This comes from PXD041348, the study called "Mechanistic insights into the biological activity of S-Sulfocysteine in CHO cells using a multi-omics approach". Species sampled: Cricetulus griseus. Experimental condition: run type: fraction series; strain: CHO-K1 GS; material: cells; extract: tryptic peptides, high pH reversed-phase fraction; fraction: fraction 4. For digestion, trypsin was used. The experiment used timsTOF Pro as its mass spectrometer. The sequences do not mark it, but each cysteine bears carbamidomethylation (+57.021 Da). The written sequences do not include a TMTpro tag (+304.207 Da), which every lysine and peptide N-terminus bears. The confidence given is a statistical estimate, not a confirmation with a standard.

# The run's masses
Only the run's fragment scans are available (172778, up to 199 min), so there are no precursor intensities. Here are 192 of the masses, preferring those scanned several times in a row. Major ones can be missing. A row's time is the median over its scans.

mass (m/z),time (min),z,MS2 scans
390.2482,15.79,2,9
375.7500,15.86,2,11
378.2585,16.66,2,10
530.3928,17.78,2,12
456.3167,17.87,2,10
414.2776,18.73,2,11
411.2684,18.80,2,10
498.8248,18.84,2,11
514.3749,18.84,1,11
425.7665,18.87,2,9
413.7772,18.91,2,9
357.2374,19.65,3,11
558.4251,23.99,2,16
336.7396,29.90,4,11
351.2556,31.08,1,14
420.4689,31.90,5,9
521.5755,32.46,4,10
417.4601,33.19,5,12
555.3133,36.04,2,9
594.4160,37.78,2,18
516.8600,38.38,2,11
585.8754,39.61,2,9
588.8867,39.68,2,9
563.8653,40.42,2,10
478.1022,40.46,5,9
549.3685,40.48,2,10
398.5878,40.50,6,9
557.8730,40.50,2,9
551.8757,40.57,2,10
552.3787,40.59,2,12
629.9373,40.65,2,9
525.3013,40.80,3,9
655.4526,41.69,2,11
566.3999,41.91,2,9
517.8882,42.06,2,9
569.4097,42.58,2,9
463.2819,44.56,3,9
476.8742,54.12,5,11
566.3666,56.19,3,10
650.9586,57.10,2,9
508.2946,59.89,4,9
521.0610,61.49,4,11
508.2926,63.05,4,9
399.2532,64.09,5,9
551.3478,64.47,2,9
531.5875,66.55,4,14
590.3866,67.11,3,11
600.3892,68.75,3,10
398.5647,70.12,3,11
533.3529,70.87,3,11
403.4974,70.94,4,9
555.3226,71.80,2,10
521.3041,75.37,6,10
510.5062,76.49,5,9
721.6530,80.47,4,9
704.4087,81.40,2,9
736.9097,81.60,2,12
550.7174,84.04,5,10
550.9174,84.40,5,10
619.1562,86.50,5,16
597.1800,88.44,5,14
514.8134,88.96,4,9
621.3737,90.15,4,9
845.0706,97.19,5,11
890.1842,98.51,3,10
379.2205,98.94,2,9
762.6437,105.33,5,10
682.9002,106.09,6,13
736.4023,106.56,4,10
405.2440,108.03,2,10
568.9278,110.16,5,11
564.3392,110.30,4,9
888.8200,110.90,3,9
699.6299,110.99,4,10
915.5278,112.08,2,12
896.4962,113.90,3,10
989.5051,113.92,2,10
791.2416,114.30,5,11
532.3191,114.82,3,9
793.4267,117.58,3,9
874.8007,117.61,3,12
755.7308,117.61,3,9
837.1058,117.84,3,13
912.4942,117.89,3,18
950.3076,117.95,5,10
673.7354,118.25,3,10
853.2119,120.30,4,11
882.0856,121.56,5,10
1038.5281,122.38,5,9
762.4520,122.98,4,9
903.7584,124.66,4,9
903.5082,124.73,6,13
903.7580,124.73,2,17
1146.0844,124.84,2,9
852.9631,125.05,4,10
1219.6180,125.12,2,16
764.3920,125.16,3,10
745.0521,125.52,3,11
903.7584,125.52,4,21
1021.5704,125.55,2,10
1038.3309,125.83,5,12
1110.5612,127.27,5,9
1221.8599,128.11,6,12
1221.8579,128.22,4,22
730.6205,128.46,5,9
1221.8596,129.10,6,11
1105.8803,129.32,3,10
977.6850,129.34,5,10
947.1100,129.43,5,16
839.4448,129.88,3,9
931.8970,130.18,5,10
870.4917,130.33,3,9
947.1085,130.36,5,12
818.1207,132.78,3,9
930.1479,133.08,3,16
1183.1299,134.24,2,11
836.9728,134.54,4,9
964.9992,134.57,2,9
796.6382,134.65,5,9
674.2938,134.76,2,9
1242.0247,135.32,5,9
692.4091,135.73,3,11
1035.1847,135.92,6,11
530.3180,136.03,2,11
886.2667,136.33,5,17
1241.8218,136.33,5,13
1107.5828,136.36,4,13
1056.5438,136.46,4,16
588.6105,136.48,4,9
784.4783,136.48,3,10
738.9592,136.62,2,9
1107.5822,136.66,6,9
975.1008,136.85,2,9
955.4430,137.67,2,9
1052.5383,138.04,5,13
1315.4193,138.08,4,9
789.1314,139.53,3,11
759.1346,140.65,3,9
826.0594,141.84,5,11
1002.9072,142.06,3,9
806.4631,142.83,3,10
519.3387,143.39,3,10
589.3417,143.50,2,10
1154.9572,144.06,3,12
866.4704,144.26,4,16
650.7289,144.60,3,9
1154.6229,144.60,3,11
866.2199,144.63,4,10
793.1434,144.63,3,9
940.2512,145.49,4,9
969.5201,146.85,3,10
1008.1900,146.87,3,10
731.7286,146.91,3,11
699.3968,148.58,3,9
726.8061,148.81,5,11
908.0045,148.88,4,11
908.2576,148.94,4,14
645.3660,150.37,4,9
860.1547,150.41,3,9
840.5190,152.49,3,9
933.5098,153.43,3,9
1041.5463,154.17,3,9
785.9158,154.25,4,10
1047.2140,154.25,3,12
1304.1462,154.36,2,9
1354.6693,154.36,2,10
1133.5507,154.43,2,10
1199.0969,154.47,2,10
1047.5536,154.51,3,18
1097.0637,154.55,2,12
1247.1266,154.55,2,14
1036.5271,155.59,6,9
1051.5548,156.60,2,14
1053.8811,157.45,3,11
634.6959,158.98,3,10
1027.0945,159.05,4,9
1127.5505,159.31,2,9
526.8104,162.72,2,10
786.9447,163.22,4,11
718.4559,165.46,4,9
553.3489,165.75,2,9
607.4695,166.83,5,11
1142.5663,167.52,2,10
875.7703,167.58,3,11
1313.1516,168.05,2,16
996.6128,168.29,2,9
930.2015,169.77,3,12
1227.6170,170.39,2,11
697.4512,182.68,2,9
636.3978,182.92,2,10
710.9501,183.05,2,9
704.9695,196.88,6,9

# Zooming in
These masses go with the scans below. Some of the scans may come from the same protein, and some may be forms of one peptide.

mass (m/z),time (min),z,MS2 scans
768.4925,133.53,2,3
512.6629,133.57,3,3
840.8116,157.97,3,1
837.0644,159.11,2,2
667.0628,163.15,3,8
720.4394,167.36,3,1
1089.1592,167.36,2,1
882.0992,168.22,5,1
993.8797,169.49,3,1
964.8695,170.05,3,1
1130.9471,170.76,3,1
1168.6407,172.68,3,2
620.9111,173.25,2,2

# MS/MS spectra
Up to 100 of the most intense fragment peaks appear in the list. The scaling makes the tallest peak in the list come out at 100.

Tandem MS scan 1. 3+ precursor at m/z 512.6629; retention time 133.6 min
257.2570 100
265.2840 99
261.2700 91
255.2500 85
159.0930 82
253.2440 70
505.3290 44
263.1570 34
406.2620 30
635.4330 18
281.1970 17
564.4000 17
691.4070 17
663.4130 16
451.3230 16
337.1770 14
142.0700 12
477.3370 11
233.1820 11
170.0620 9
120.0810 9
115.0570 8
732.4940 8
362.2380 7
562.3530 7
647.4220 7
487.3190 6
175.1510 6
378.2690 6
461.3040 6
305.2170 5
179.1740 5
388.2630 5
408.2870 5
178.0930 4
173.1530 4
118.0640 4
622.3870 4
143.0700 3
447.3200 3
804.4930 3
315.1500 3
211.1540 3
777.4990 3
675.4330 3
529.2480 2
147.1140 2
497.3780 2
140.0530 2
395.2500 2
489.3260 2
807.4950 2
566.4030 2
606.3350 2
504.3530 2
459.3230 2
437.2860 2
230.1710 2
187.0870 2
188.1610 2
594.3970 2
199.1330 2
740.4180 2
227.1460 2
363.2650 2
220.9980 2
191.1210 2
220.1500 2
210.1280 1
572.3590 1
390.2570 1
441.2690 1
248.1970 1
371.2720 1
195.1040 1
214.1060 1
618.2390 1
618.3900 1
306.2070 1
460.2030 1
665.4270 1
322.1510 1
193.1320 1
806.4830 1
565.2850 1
Best hit: TVWLPAIK
Est. probability: 0.99
From: AP complex subunit beta (Ap1b1, A0A8C2MXD4)
Annotated peaks: 159.0930 [immonium W], 378.2690 [a1], 406.2620 [b1], 451.3230 [y1], 477.3370 [a2], 487.3190 [b2-H2O], 505.3290 [b2], 564.4000 [y2], 635.4330 [y3], 663.4130 [a3], 691.4070 [b3], 732.4940 [y4], 804.4930 [b4]

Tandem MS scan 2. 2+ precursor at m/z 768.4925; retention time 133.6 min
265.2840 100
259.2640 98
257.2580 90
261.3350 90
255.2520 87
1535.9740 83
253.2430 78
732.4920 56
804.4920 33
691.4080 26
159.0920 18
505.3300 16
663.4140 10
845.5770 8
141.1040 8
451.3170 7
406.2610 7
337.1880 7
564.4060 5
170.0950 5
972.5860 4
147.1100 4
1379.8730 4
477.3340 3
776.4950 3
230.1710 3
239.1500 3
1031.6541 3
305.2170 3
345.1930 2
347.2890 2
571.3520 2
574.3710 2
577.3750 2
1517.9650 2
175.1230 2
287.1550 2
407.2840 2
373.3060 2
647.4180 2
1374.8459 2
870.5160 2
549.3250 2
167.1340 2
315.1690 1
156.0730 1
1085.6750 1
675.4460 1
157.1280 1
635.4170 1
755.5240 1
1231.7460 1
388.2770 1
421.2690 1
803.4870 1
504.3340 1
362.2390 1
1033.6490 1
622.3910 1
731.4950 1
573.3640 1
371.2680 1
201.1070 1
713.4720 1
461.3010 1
Same neutral mass as scan 1, at another charge and at about the same time. Shared peaks include scan 1's b1, b2, b3, b4, y1, y2 and y4.
Best hit: TVWLPAIK
Est. probability: 0.99
From: AP complex subunit beta (Ap1b1, A0A8C2MXD4)
Annotated peaks: 159.0920 [immonium W], 406.2610 [b1], 451.3170 [y1], 477.3340 [a2], 505.3300 [b2], 564.4060 [y2], 663.4140 [a3], 691.4080 [b3], 732.4920 [y4], 776.4950 [a4], 804.4920 [b4], 845.5770 [y5], 972.5860 [b6], 1031.6541 [y6], 1085.6750 [b7], 1535.9740 [precursor]

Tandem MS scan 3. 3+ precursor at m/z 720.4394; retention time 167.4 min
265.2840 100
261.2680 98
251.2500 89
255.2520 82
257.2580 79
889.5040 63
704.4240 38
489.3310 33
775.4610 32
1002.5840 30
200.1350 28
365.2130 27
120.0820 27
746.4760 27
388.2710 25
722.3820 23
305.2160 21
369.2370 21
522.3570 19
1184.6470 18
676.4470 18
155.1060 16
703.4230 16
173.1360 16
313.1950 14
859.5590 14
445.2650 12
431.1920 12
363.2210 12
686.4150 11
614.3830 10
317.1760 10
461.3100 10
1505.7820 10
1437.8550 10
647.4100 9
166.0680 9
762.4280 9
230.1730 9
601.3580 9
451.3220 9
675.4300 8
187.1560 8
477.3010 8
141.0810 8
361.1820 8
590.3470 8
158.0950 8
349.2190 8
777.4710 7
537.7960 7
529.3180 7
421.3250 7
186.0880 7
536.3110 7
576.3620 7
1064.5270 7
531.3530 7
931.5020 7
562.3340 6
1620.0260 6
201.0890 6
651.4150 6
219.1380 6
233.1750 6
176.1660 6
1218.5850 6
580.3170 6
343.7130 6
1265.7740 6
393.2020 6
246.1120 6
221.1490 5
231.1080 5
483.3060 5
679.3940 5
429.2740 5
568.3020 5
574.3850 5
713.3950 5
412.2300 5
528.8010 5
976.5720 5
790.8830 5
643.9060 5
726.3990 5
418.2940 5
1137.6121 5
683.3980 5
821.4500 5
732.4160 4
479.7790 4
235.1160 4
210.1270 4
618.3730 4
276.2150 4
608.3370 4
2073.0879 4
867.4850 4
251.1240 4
Best hit: LASQANIAQVLAE(-h2o)LK
Est. probability: 0.85
Other candidates: another sequence or form, 0.15
From: AP complex subunit beta (Ap1b1, A0A8C2MXD4)
Annotated peaks: 305.2160 [whole tag], 418.2940 [b1], 451.3220 [y1], 489.3310 [b2], 576.3620 [b3], 675.4300 [y3], 686.4150 [b4-H2O], 704.4240 [b4], 746.4760 [y4], 775.4610 [b5], 859.5590 [y5], 889.5040 [b6], 1002.5840 [b7], 1184.6470 [b9-NH3], 1437.8550 [y11-H2O]

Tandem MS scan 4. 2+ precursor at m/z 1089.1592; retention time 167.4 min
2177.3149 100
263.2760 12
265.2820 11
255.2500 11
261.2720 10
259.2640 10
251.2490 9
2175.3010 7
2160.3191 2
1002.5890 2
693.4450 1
Best hit: LASQANIAQVLAELK
Est. probability: 0.60
Other candidates: another sequence or form, 0.40
From: AP complex subunit beta (Ap1b1, A0A8C2MXD4), if the peptide is right
Annotated peaks: 693.4450 [y3], 1002.5890 [b7], 2177.3149 [precursor]

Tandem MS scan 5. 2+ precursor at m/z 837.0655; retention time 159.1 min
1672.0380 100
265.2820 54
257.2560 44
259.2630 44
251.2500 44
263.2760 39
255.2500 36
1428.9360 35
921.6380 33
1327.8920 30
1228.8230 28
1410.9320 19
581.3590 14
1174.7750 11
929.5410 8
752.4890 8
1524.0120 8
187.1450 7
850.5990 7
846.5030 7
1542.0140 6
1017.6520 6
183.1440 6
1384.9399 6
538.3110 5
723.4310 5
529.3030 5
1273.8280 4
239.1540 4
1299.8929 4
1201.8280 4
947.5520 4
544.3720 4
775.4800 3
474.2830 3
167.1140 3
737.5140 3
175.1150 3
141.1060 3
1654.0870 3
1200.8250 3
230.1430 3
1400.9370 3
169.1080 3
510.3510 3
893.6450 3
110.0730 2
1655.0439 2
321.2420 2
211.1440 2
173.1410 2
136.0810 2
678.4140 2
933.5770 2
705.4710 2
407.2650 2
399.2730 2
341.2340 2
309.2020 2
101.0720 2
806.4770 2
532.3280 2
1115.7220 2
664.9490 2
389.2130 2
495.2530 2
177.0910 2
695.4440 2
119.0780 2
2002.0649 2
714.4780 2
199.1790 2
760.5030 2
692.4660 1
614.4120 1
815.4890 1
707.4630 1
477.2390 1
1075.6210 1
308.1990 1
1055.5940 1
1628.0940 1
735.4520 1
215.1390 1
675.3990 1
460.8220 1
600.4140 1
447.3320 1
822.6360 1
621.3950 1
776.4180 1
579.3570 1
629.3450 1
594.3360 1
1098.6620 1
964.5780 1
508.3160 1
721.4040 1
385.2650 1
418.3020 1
Best hit: KLAPPLVTLL
Est. probability: 0.99
From: AP complex subunit beta (Ap1b1, A0A8C2MXD4)
Annotated peaks: 407.2650 [internal PPLV], 621.3950 [internal PPLVTL], 737.5140 [b1], 752.4890 [y7], 850.5990 [b2], 893.6450 [a3], 921.6380 [b3], 1200.8250 [a6], 1201.8280 [a6 isotope], 1228.8230 [b6], 1299.8929 [a7], 1327.8920 [b7], 1400.9370 [a8], 1410.9320 [b8-H2O], 1428.9360 [b8], 1524.0120 [b9-H2O], 1542.0140 [b9]

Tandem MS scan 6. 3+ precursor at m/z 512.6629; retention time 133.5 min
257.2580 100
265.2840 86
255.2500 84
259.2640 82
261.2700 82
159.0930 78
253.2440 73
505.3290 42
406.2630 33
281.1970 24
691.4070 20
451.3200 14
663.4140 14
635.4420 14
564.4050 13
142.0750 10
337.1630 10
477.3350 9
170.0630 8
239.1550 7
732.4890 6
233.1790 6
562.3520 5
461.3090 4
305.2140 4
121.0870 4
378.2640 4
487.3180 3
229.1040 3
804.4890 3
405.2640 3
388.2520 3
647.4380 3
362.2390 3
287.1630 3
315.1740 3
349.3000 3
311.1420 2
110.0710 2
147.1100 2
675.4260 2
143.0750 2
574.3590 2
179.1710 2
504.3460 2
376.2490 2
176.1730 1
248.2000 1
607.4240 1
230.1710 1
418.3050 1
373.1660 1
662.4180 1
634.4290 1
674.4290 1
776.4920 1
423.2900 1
The same precursor as scan 1 and at about the same time. Shared peaks include that scan's b1, b2, b3, b4, y1, y2, y3 and y4.
Best hit: TVWLPAIK
Est. probability: 0.99
From: AP complex subunit beta (Ap1b1, A0A8C2MXD4)
Annotated peaks: 159.0930 [immonium W], 305.2140 [whole tag], 378.2640 [a1], 406.2630 [b1], 423.2900 [y5(2+)], 451.3200 [y1], 477.3350 [a2], 487.3180 [b2-H2O], 505.3290 [b2], 564.4050 [y2], 635.4420 [y3], 663.4140 [a3], 691.4070 [b3], 732.4890 [y4], 776.4920 [a4], 804.4890 [b4]

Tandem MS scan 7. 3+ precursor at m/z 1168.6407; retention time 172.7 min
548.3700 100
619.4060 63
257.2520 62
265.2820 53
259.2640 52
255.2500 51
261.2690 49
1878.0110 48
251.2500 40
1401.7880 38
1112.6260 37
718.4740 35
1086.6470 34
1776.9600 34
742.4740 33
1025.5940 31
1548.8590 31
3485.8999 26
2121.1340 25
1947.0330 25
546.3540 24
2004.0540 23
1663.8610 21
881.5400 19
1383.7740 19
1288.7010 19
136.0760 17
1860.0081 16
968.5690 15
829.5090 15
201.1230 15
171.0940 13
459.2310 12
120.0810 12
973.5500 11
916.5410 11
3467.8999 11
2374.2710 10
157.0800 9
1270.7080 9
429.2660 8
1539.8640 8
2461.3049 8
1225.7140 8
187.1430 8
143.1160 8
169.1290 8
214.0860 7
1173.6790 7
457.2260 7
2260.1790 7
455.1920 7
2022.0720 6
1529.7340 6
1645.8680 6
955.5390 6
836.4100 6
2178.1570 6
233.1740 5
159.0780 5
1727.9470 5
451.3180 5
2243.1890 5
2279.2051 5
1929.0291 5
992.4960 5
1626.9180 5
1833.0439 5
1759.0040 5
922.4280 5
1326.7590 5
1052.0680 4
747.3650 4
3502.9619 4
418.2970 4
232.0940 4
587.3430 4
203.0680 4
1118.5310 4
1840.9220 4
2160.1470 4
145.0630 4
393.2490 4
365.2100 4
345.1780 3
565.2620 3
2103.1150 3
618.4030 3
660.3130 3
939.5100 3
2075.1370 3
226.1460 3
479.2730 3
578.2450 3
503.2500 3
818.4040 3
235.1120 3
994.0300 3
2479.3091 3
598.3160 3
Best hit: LGAPVSSGLSDLFDLTSGVGTLSGSYVAPK
Est. probability: 0.99
From: AP complex subunit beta (Ap1b1, A0A8C2MXD4)
Annotated peaks: 120.0810 [immonium F], 136.0760 [immonium Y], 201.1230 [internal LS], 232.0940 [internal SSG], 345.1780 [internal SSGL], 418.2970 [b1], 451.3180 [y1], 546.3540 [b3], 548.3700 [y2], 619.4060 [y3], 718.4740 [y4], 742.4740 [b5], 829.5090 [b6], 881.5400 [y5], 916.5410 [b7], 955.5390 [b8-H2O], 968.5690 [y6], 973.5500 [b8], 1025.5940 [y7], 1052.0680 [y18(2+)], 1086.6470 [b9], 1112.6260 [y8], 1173.6790 [b10], 1225.7140 [y9], 1270.7080 [b11-H2O], 1288.7010 [b11], 1326.7590 [y10], 1383.7740 [y11], 1401.7880 [b12], 1539.8640 [y13], 1548.8590 [b13], 1626.9180 [y14], 1645.8680 [b14-H2O], 1663.8610 [b14], 1727.9470 [y15], 1776.9600 [b15], 1860.0081 [b16-H2O], 1878.0110 [b16], 1947.0330 [b17-H2O], 2004.0540 [b18-H2O], 2022.0720 [b18], 2103.1150 [y18], 2121.1340 [b19], 2160.1470 [b20-H2O], 2178.1570 [b20], 2279.2051 [b21], 2374.2710 [b22-H2O], 2461.3049 [b23-H2O], 2479.3091 [b23]

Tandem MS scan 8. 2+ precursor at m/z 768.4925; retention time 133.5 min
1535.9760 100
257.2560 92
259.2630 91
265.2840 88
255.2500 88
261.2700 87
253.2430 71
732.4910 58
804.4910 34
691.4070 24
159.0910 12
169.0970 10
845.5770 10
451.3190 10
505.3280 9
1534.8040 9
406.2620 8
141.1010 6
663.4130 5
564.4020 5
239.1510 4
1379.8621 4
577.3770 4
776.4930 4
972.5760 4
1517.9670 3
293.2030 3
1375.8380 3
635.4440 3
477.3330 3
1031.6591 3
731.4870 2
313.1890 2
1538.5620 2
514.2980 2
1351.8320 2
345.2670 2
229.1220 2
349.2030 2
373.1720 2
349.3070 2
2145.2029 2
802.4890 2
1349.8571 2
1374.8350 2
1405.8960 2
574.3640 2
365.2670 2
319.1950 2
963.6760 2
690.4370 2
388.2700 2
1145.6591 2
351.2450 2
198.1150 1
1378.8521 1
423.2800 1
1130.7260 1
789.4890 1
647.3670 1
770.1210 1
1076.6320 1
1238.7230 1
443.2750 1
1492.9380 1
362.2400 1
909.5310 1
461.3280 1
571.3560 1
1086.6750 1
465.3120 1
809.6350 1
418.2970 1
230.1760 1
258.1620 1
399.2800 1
The same precursor as scan 2 and at about the same time. Recurring here: scan 2's b3, b4, b6, y1, y2, y4, y5 and y6.
Best hit: TVWLPAIK
Est. probability: 0.99
From: AP complex subunit beta (Ap1b1, A0A8C2MXD4)
Annotated peaks: 159.0910 [immonium W], 406.2620 [b1], 451.3190 [y1], 477.3330 [a2], 505.3280 [b2], 564.4020 [y2], 635.4440 [y3], 663.4130 [a3], 691.4070 [b3], 732.4910 [y4], 776.4930 [a4], 804.4910 [b4], 845.5770 [y5], 972.5760 [b6], 1031.6591 [y6], 1130.7260 [y7], 1535.9760 [precursor]

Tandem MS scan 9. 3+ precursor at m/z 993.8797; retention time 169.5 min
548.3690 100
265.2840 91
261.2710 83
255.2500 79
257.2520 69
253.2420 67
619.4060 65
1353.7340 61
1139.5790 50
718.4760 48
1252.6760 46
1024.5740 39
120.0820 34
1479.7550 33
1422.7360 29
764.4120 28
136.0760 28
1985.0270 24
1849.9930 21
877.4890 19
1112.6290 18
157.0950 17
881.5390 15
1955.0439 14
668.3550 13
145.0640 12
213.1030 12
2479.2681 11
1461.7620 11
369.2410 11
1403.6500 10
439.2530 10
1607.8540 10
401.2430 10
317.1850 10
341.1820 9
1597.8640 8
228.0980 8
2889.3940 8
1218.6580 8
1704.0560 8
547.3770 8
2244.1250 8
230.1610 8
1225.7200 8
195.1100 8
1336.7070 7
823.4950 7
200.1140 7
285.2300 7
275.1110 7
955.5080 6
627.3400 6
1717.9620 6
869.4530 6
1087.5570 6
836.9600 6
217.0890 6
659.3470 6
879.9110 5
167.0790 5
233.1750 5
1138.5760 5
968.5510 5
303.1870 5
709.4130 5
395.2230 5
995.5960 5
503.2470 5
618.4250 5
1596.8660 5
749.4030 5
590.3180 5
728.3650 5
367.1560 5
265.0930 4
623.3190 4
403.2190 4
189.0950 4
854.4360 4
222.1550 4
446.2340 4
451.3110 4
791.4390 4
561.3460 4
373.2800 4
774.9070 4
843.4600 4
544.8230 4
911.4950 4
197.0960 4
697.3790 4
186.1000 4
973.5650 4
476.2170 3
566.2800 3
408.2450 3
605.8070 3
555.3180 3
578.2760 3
Against scan 7, the neutral mass is about 524.28 Da lighter. The peaks in common include scan 7's y1, y2, y3, y4, y5, y8 and y9. Moved by the same mass: scan 7's b11 to 764.4120 (b5 here), b12 to 877.4890 (b6 here), b13 to 1024.5740 (b7 here), b14 to 1139.5790 (b8 here), b15 to 1252.6760 (b9 here).
Best hit: SGLSDLFDLTSGVGTLSGSYVAPK
Est. probability: 0.99
From: AP complex subunit beta (Ap1b1, A0A8C2MXD4)
Annotated peaks: 120.0820 [immonium F], 136.0760 [immonium Y], 451.3110 [y1], 548.3690 [y2], 619.4060 [y3], 718.4760 [y4], 764.4120 [b5], 877.4890 [b6], 881.5390 [y5], 1024.5740 [b7], 1112.6290 [y8], 1139.5790 [b8], 1225.7200 [y9], 1252.6760 [b9], 1353.7340 [b10], 1422.7360 [b11-H2O], 1479.7550 [b12-H2O], 1596.8660 [b13], 1597.8640 [b13 isotope], 1849.9930 [b16-H2O], 1955.0439 [b17], 2244.1250 [b20-H2O]

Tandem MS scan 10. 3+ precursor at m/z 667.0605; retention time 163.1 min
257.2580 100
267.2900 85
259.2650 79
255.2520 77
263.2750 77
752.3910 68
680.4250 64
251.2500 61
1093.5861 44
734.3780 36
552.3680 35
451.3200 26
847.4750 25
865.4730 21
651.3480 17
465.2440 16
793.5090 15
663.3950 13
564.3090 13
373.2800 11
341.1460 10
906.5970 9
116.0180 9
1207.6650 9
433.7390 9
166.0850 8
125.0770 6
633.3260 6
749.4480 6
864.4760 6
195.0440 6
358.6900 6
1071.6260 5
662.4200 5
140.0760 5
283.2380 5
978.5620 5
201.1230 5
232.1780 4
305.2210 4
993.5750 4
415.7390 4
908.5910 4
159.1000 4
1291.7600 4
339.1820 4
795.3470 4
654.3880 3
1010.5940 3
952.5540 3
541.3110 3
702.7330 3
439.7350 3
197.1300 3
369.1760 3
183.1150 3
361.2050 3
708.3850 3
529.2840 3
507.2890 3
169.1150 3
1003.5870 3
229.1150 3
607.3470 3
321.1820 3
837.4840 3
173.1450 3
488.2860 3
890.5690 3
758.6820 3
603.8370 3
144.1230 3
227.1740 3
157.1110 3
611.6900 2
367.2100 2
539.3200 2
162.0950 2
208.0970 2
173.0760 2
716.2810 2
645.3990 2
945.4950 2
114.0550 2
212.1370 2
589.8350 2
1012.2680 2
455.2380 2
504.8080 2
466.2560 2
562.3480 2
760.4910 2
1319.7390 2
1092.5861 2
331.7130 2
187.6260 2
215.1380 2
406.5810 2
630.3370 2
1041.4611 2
Best hit: CVSTLLDLIQTK
Est. probability: 0.99
From: AP complex subunit beta (Ap1b1, A0A8C2MXD4)
Annotated peaks: 331.7130 [y3-H2O(2+)], 451.3200 [y1], 465.2440 [b1], 552.3680 [y2], 564.3090 [b2], 633.3260 [b3-H2O], 651.3480 [b3], 662.4200 [y3-H2O], 663.3950 [y3-NH3], 680.4250 [y3], 734.3780 [b4-H2O], 752.3910 [b4], 793.5090 [y4], 837.4840 [a5], 847.4750 [b5-H2O], 865.4730 [b5], 906.5970 [y5], 978.5620 [b6], 1093.5861 [b7], 1291.7600 [a9], 1319.7390 [b9]

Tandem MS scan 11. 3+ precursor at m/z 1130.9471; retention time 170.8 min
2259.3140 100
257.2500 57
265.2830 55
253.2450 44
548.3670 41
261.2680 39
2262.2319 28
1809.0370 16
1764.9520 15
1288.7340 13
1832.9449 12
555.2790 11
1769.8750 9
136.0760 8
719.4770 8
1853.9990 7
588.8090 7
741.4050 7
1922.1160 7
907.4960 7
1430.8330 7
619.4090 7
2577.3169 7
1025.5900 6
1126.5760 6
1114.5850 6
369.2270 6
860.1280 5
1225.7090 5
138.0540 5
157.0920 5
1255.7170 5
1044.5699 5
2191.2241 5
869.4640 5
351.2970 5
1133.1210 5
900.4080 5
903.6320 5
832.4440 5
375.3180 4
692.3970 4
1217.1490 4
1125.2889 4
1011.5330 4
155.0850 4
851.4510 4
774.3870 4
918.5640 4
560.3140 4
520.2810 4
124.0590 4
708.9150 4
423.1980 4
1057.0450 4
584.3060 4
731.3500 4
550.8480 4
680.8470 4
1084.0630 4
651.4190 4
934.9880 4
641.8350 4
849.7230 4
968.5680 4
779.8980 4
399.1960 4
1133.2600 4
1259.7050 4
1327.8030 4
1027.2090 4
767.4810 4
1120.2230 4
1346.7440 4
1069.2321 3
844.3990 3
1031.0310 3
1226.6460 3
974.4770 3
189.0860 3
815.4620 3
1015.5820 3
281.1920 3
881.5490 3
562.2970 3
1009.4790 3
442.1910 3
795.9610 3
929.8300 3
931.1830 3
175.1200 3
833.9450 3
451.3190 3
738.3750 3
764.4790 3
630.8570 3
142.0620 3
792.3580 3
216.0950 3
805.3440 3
Relative to scan 7, this peptide measures about 113.08 Da lighter. Recurring here: that scan's y1, y2, y3, y5, y6, y7 and y9. Moved by the same mass: that scan's b16 to 1764.9520 (b15 here).
Best hit: GAPVSSGLSDLFDLTSGVGTLSGSYVAPK
Est. probability: 0.60
Other candidates: another sequence or form, 0.40
From: AP complex subunit beta (Ap1b1, A0A8C2MXD4), if the peptide is right
Annotated peaks: 136.0760 [immonium Y], 451.3190 [y1], 548.3670 [y2], 619.4090 [y3], 692.3970 [y11(2+)], 881.5490 [y5], 968.5680 [y6], 1025.5900 [y7], 1125.2889 [precursor-NH3(3+)], 1225.7090 [y9], 1764.9520 [b15]

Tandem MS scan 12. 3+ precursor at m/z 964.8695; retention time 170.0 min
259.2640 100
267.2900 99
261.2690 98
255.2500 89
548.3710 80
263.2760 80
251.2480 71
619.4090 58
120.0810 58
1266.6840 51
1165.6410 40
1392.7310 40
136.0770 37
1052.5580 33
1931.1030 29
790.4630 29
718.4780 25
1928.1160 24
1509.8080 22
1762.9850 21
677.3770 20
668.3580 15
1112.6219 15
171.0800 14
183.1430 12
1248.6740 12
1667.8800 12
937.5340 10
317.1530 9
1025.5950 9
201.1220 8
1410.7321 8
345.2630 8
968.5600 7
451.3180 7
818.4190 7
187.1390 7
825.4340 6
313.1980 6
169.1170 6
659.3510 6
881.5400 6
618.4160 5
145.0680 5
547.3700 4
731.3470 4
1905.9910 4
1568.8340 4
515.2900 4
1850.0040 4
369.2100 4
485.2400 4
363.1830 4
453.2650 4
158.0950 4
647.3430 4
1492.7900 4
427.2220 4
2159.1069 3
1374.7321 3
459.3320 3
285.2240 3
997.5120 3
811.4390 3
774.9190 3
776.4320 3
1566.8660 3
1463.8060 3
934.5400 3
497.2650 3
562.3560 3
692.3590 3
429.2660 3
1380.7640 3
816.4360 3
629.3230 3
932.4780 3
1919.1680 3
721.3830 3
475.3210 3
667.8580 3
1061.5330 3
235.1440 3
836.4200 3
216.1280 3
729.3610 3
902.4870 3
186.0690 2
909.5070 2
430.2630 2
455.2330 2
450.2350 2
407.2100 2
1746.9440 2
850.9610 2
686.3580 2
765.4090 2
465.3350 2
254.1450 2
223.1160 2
Compared with scan 9, the neutral mass is about 87.03 Da lighter. Recurring here: scan 9's y1, y2, y3, y4, y5 and y8. Moved by the same mass: that scan's b5 to 677.3770 (b4 here), b6 to 790.4630 (b5 here), b7 to 937.5340 (b6 here), b8 to 1052.5580 (b7 here), b9 to 1165.6410 (b8 here).
Best hit: GLSDLFDLTSGVGTLSGSYVAPK
Est. probability: 0.99
From: AP complex subunit beta (Ap1b1, A0A8C2MXD4)
Annotated peaks: 120.0810 [immonium F], 136.0770 [immonium Y], 201.1220 [internal LS], 451.3180 [y1], 475.3210 [b2], 548.3710 [y2], 562.3560 [b3], 619.4090 [y3], 677.3770 [b4], 718.4780 [y4], 790.4630 [b5], 881.5400 [y5], 937.5340 [b6], 1025.5950 [y7], 1052.5580 [b7], 1112.6219 [y8], 1165.6410 [b8], 1248.6740 [b9-H2O], 1266.6840 [b9], 1392.7310 [b11-H2O], 1410.7321 [b11], 1509.8080 [b12], 1667.8800 [b14]

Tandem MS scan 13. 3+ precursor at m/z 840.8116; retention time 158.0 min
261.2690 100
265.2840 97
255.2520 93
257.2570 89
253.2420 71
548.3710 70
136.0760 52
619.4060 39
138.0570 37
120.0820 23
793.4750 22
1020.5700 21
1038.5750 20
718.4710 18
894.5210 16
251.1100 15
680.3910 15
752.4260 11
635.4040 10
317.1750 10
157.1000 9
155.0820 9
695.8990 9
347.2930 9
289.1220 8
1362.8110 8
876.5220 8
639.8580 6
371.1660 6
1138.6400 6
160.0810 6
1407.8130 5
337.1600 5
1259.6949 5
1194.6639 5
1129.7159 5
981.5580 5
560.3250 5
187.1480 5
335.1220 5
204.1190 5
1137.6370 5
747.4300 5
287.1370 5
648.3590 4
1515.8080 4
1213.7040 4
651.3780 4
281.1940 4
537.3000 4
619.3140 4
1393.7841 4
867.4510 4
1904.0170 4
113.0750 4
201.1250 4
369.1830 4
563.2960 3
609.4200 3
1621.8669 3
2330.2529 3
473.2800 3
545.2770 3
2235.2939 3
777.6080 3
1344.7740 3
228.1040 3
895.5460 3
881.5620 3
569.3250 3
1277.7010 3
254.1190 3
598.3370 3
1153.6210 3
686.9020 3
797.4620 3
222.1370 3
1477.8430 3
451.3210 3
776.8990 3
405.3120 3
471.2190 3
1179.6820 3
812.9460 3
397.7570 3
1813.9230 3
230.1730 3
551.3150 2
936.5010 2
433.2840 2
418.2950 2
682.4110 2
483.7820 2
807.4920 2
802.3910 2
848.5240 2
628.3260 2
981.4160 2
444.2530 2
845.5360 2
Compared with scan 12, this peptide measures about 372.17 Da lighter. Shared peaks include scan 12's y1, y2, y3 and y4. Moved by the same mass: that scan's b5 to 418.2950 (b1 here), b7 to 680.3910 (b3 here), b8 to 793.4750 (b4 here), b9 to 894.5210 (b5 here), b11 to 1038.5750 (b7 here).
Best hit: LFDLTSGVGTLSGSYVAPK
Est. probability: 0.99
From: AP complex subunit beta (Ap1b1, A0A8C2MXD4)
Annotated peaks: 120.0820 [immonium F], 136.0760 [immonium Y], 418.2950 [b1], 451.3210 [y1], 548.3710 [y2], 619.4060 [y3], 680.3910 [b3], 718.4710 [y4], 793.4750 [b4], 894.5210 [b5], 981.5580 [b6], 1020.5700 [b7-H2O], 1038.5750 [b7], 1137.6370 [b8], 1138.6400 [b8 isotope], 1194.6639 [b9], 1277.7010 [b10-H2O], 1621.8669 [b14-H2O]

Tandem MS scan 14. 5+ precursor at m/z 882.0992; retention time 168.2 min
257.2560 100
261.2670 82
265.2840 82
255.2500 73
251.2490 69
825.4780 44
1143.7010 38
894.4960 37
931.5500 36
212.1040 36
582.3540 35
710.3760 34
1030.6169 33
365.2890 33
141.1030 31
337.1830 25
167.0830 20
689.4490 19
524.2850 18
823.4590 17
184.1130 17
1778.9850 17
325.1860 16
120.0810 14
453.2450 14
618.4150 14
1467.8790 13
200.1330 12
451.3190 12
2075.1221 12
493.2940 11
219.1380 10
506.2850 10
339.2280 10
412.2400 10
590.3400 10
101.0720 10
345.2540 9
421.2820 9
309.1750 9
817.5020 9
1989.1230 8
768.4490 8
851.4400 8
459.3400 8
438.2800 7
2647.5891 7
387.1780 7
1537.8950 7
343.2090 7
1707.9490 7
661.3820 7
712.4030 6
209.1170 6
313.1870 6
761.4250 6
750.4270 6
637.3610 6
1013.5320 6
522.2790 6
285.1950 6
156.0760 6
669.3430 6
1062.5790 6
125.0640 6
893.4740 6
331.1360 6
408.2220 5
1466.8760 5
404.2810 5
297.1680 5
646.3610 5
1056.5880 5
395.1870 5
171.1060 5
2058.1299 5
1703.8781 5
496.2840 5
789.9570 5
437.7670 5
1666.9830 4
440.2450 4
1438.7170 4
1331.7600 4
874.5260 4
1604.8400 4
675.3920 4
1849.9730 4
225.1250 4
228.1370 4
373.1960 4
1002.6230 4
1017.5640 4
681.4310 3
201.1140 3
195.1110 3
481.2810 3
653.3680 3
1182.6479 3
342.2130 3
Best hit: NSFGLAPAAPLQVHAPLSPNQTVELSLPLNTVGSVMK
Est. probability: 0.90
From: AP complex subunit beta (Ap1b1, A0A8C2MXD4)
Annotated peaks: 101.0720 [immonium Q], 120.0810 [immonium F], 451.3190 [y1], 506.2850 [b2], 582.3540 [y2], 653.3680 [b3], 675.3920 [y10(2+)], 681.4310 [y3], 710.3760 [b4], 768.4490 [y4], 823.4590 [b5], 825.4780 [y5], 894.4960 [b6], 1062.5790 [b8], 1331.7600 [y10-H2O], 1707.9490 [b14], 1778.9850 [b15], 1989.1230 [b17], 2058.1299 [b18-H2O]

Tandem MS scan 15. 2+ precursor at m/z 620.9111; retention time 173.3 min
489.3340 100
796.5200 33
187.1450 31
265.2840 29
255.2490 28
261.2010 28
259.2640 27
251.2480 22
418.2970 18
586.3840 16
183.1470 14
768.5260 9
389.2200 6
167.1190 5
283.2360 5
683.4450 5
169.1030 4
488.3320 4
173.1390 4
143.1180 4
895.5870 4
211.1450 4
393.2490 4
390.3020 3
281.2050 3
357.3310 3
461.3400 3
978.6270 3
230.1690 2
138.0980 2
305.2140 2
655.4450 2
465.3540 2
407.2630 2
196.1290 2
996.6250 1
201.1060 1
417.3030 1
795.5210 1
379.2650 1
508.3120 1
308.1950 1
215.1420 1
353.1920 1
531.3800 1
Against scan 5, the neutral mass is about 432.31 Da lighter. Shifted by that mass: that scan's b2 to 418.2970 (b1 here), b3 to 489.3340 (b2 here), b6 to 796.5200 (b5 here), b7 to 895.5870 (b6 here), b8 to 996.6250 (b7 here).
Best hit: LAPPLVTLL
Est. probability: 0.99
From: AP complex subunit beta (Ap1b1, A0A8C2MXD4)
Annotated peaks: 183.1470 [internal PL-CO], 211.1450 [internal PL], 305.2140 [whole tag], 308.1950 [internal PPL], 390.3020 [a1], 407.2630 [internal PPLV], 418.2970 [b1], 461.3400 [a2], 489.3340 [b2], 508.3120 [internal PPLVT], 586.3840 [b3], 655.4450 [y6], 683.4450 [b4], 768.5260 [a5], 796.5200 [b5], 895.5870 [b6], 978.6270 [b7-H2O], 996.6250 [b7]

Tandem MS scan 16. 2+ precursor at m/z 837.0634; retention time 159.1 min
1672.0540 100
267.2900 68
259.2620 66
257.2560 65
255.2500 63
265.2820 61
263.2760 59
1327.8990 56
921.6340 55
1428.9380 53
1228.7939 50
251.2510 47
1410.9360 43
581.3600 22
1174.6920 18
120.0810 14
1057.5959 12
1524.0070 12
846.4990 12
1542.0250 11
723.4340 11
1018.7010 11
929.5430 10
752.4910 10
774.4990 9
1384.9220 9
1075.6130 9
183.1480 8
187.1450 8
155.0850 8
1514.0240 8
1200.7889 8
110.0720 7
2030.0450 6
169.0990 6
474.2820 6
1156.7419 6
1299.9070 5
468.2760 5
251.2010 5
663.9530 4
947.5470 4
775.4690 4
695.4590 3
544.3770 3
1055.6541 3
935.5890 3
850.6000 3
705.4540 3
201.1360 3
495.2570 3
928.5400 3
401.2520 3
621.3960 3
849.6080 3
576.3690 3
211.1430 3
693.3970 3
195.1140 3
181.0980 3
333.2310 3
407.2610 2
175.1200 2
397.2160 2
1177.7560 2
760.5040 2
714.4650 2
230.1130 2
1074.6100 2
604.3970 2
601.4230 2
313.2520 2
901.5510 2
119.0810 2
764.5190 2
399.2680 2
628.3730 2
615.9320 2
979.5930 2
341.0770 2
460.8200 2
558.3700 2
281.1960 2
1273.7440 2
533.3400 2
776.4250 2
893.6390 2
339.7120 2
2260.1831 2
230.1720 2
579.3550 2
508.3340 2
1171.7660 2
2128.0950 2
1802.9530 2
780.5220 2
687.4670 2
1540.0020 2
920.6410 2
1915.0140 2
Same precursor as scan 5 and at about the same time. Shared peaks include scan 5's b2, b3, b7, b8, b9 and y7.
Best hit: KLAPPLVTLL
Est. probability: 0.98
From: AP complex subunit beta (Ap1b1, A0A8C2MXD4)
Annotated peaks: 558.3700 [b5(2+)], 621.3960 [internal PPLVTL], 752.4910 [y7], 850.6000 [b2], 893.6390 [a3], 921.6340 [b3], 1018.7010 [b4], 1299.9070 [a7], 1327.8990 [b7], 1410.9360 [b8-H2O], 1428.9380 [b8], 1514.0240 [a9], 1524.0070 [b9-H2O], 1542.0250 [b9]

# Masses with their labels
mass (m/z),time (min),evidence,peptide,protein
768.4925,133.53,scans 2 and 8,TVWLPAIK,Ap1b1
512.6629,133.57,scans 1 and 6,TVWLPAIK,Ap1b1
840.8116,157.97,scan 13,LFDLTSGVGTLSGSYVAPK,Ap1b1
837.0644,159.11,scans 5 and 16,KLAPPLVTLL,Ap1b1
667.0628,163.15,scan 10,CVSTLLDLIQTK,Ap1b1
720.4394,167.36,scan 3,LASQANIAQVLAE(-h2o)LK,Ap1b1
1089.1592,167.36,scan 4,LASQANIAQVLAELK (uncertain),"Ap1b1, if the peptide is right"
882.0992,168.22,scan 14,NSFGLAPAAPLQVHAPLSPNQTVELSLPLNTVGSVMK,Ap1b1
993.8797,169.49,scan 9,SGLSDLFDLTSGVGTLSGSYVAPK,Ap1b1
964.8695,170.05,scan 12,GLSDLFDLTSGVGTLSGSYVAPK,Ap1b1
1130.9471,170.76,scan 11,GAPVSSGLSDLFDLTSGVGTLSGSYVAPK (uncertain),"Ap1b1, if the peptide is right"
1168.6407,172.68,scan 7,LGAPVSSGLSDLFDLTSGVGTLSGSYVAPK,Ap1b1
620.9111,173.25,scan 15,LAPPLVTLL,Ap1b1

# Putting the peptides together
- Scans 1, 2, 3, 5, 6, 7, 8, 9, 10, 12, 13, 14, 15 and 16: 10 peptides of AP complex subunit beta (Ap1b1, A0A8C2MXD4). These scans cover residues 283-292, 345-359, 391-402, 695-732 and 773-809 of its 950 residues. Scans 4 and 11 may belong here too.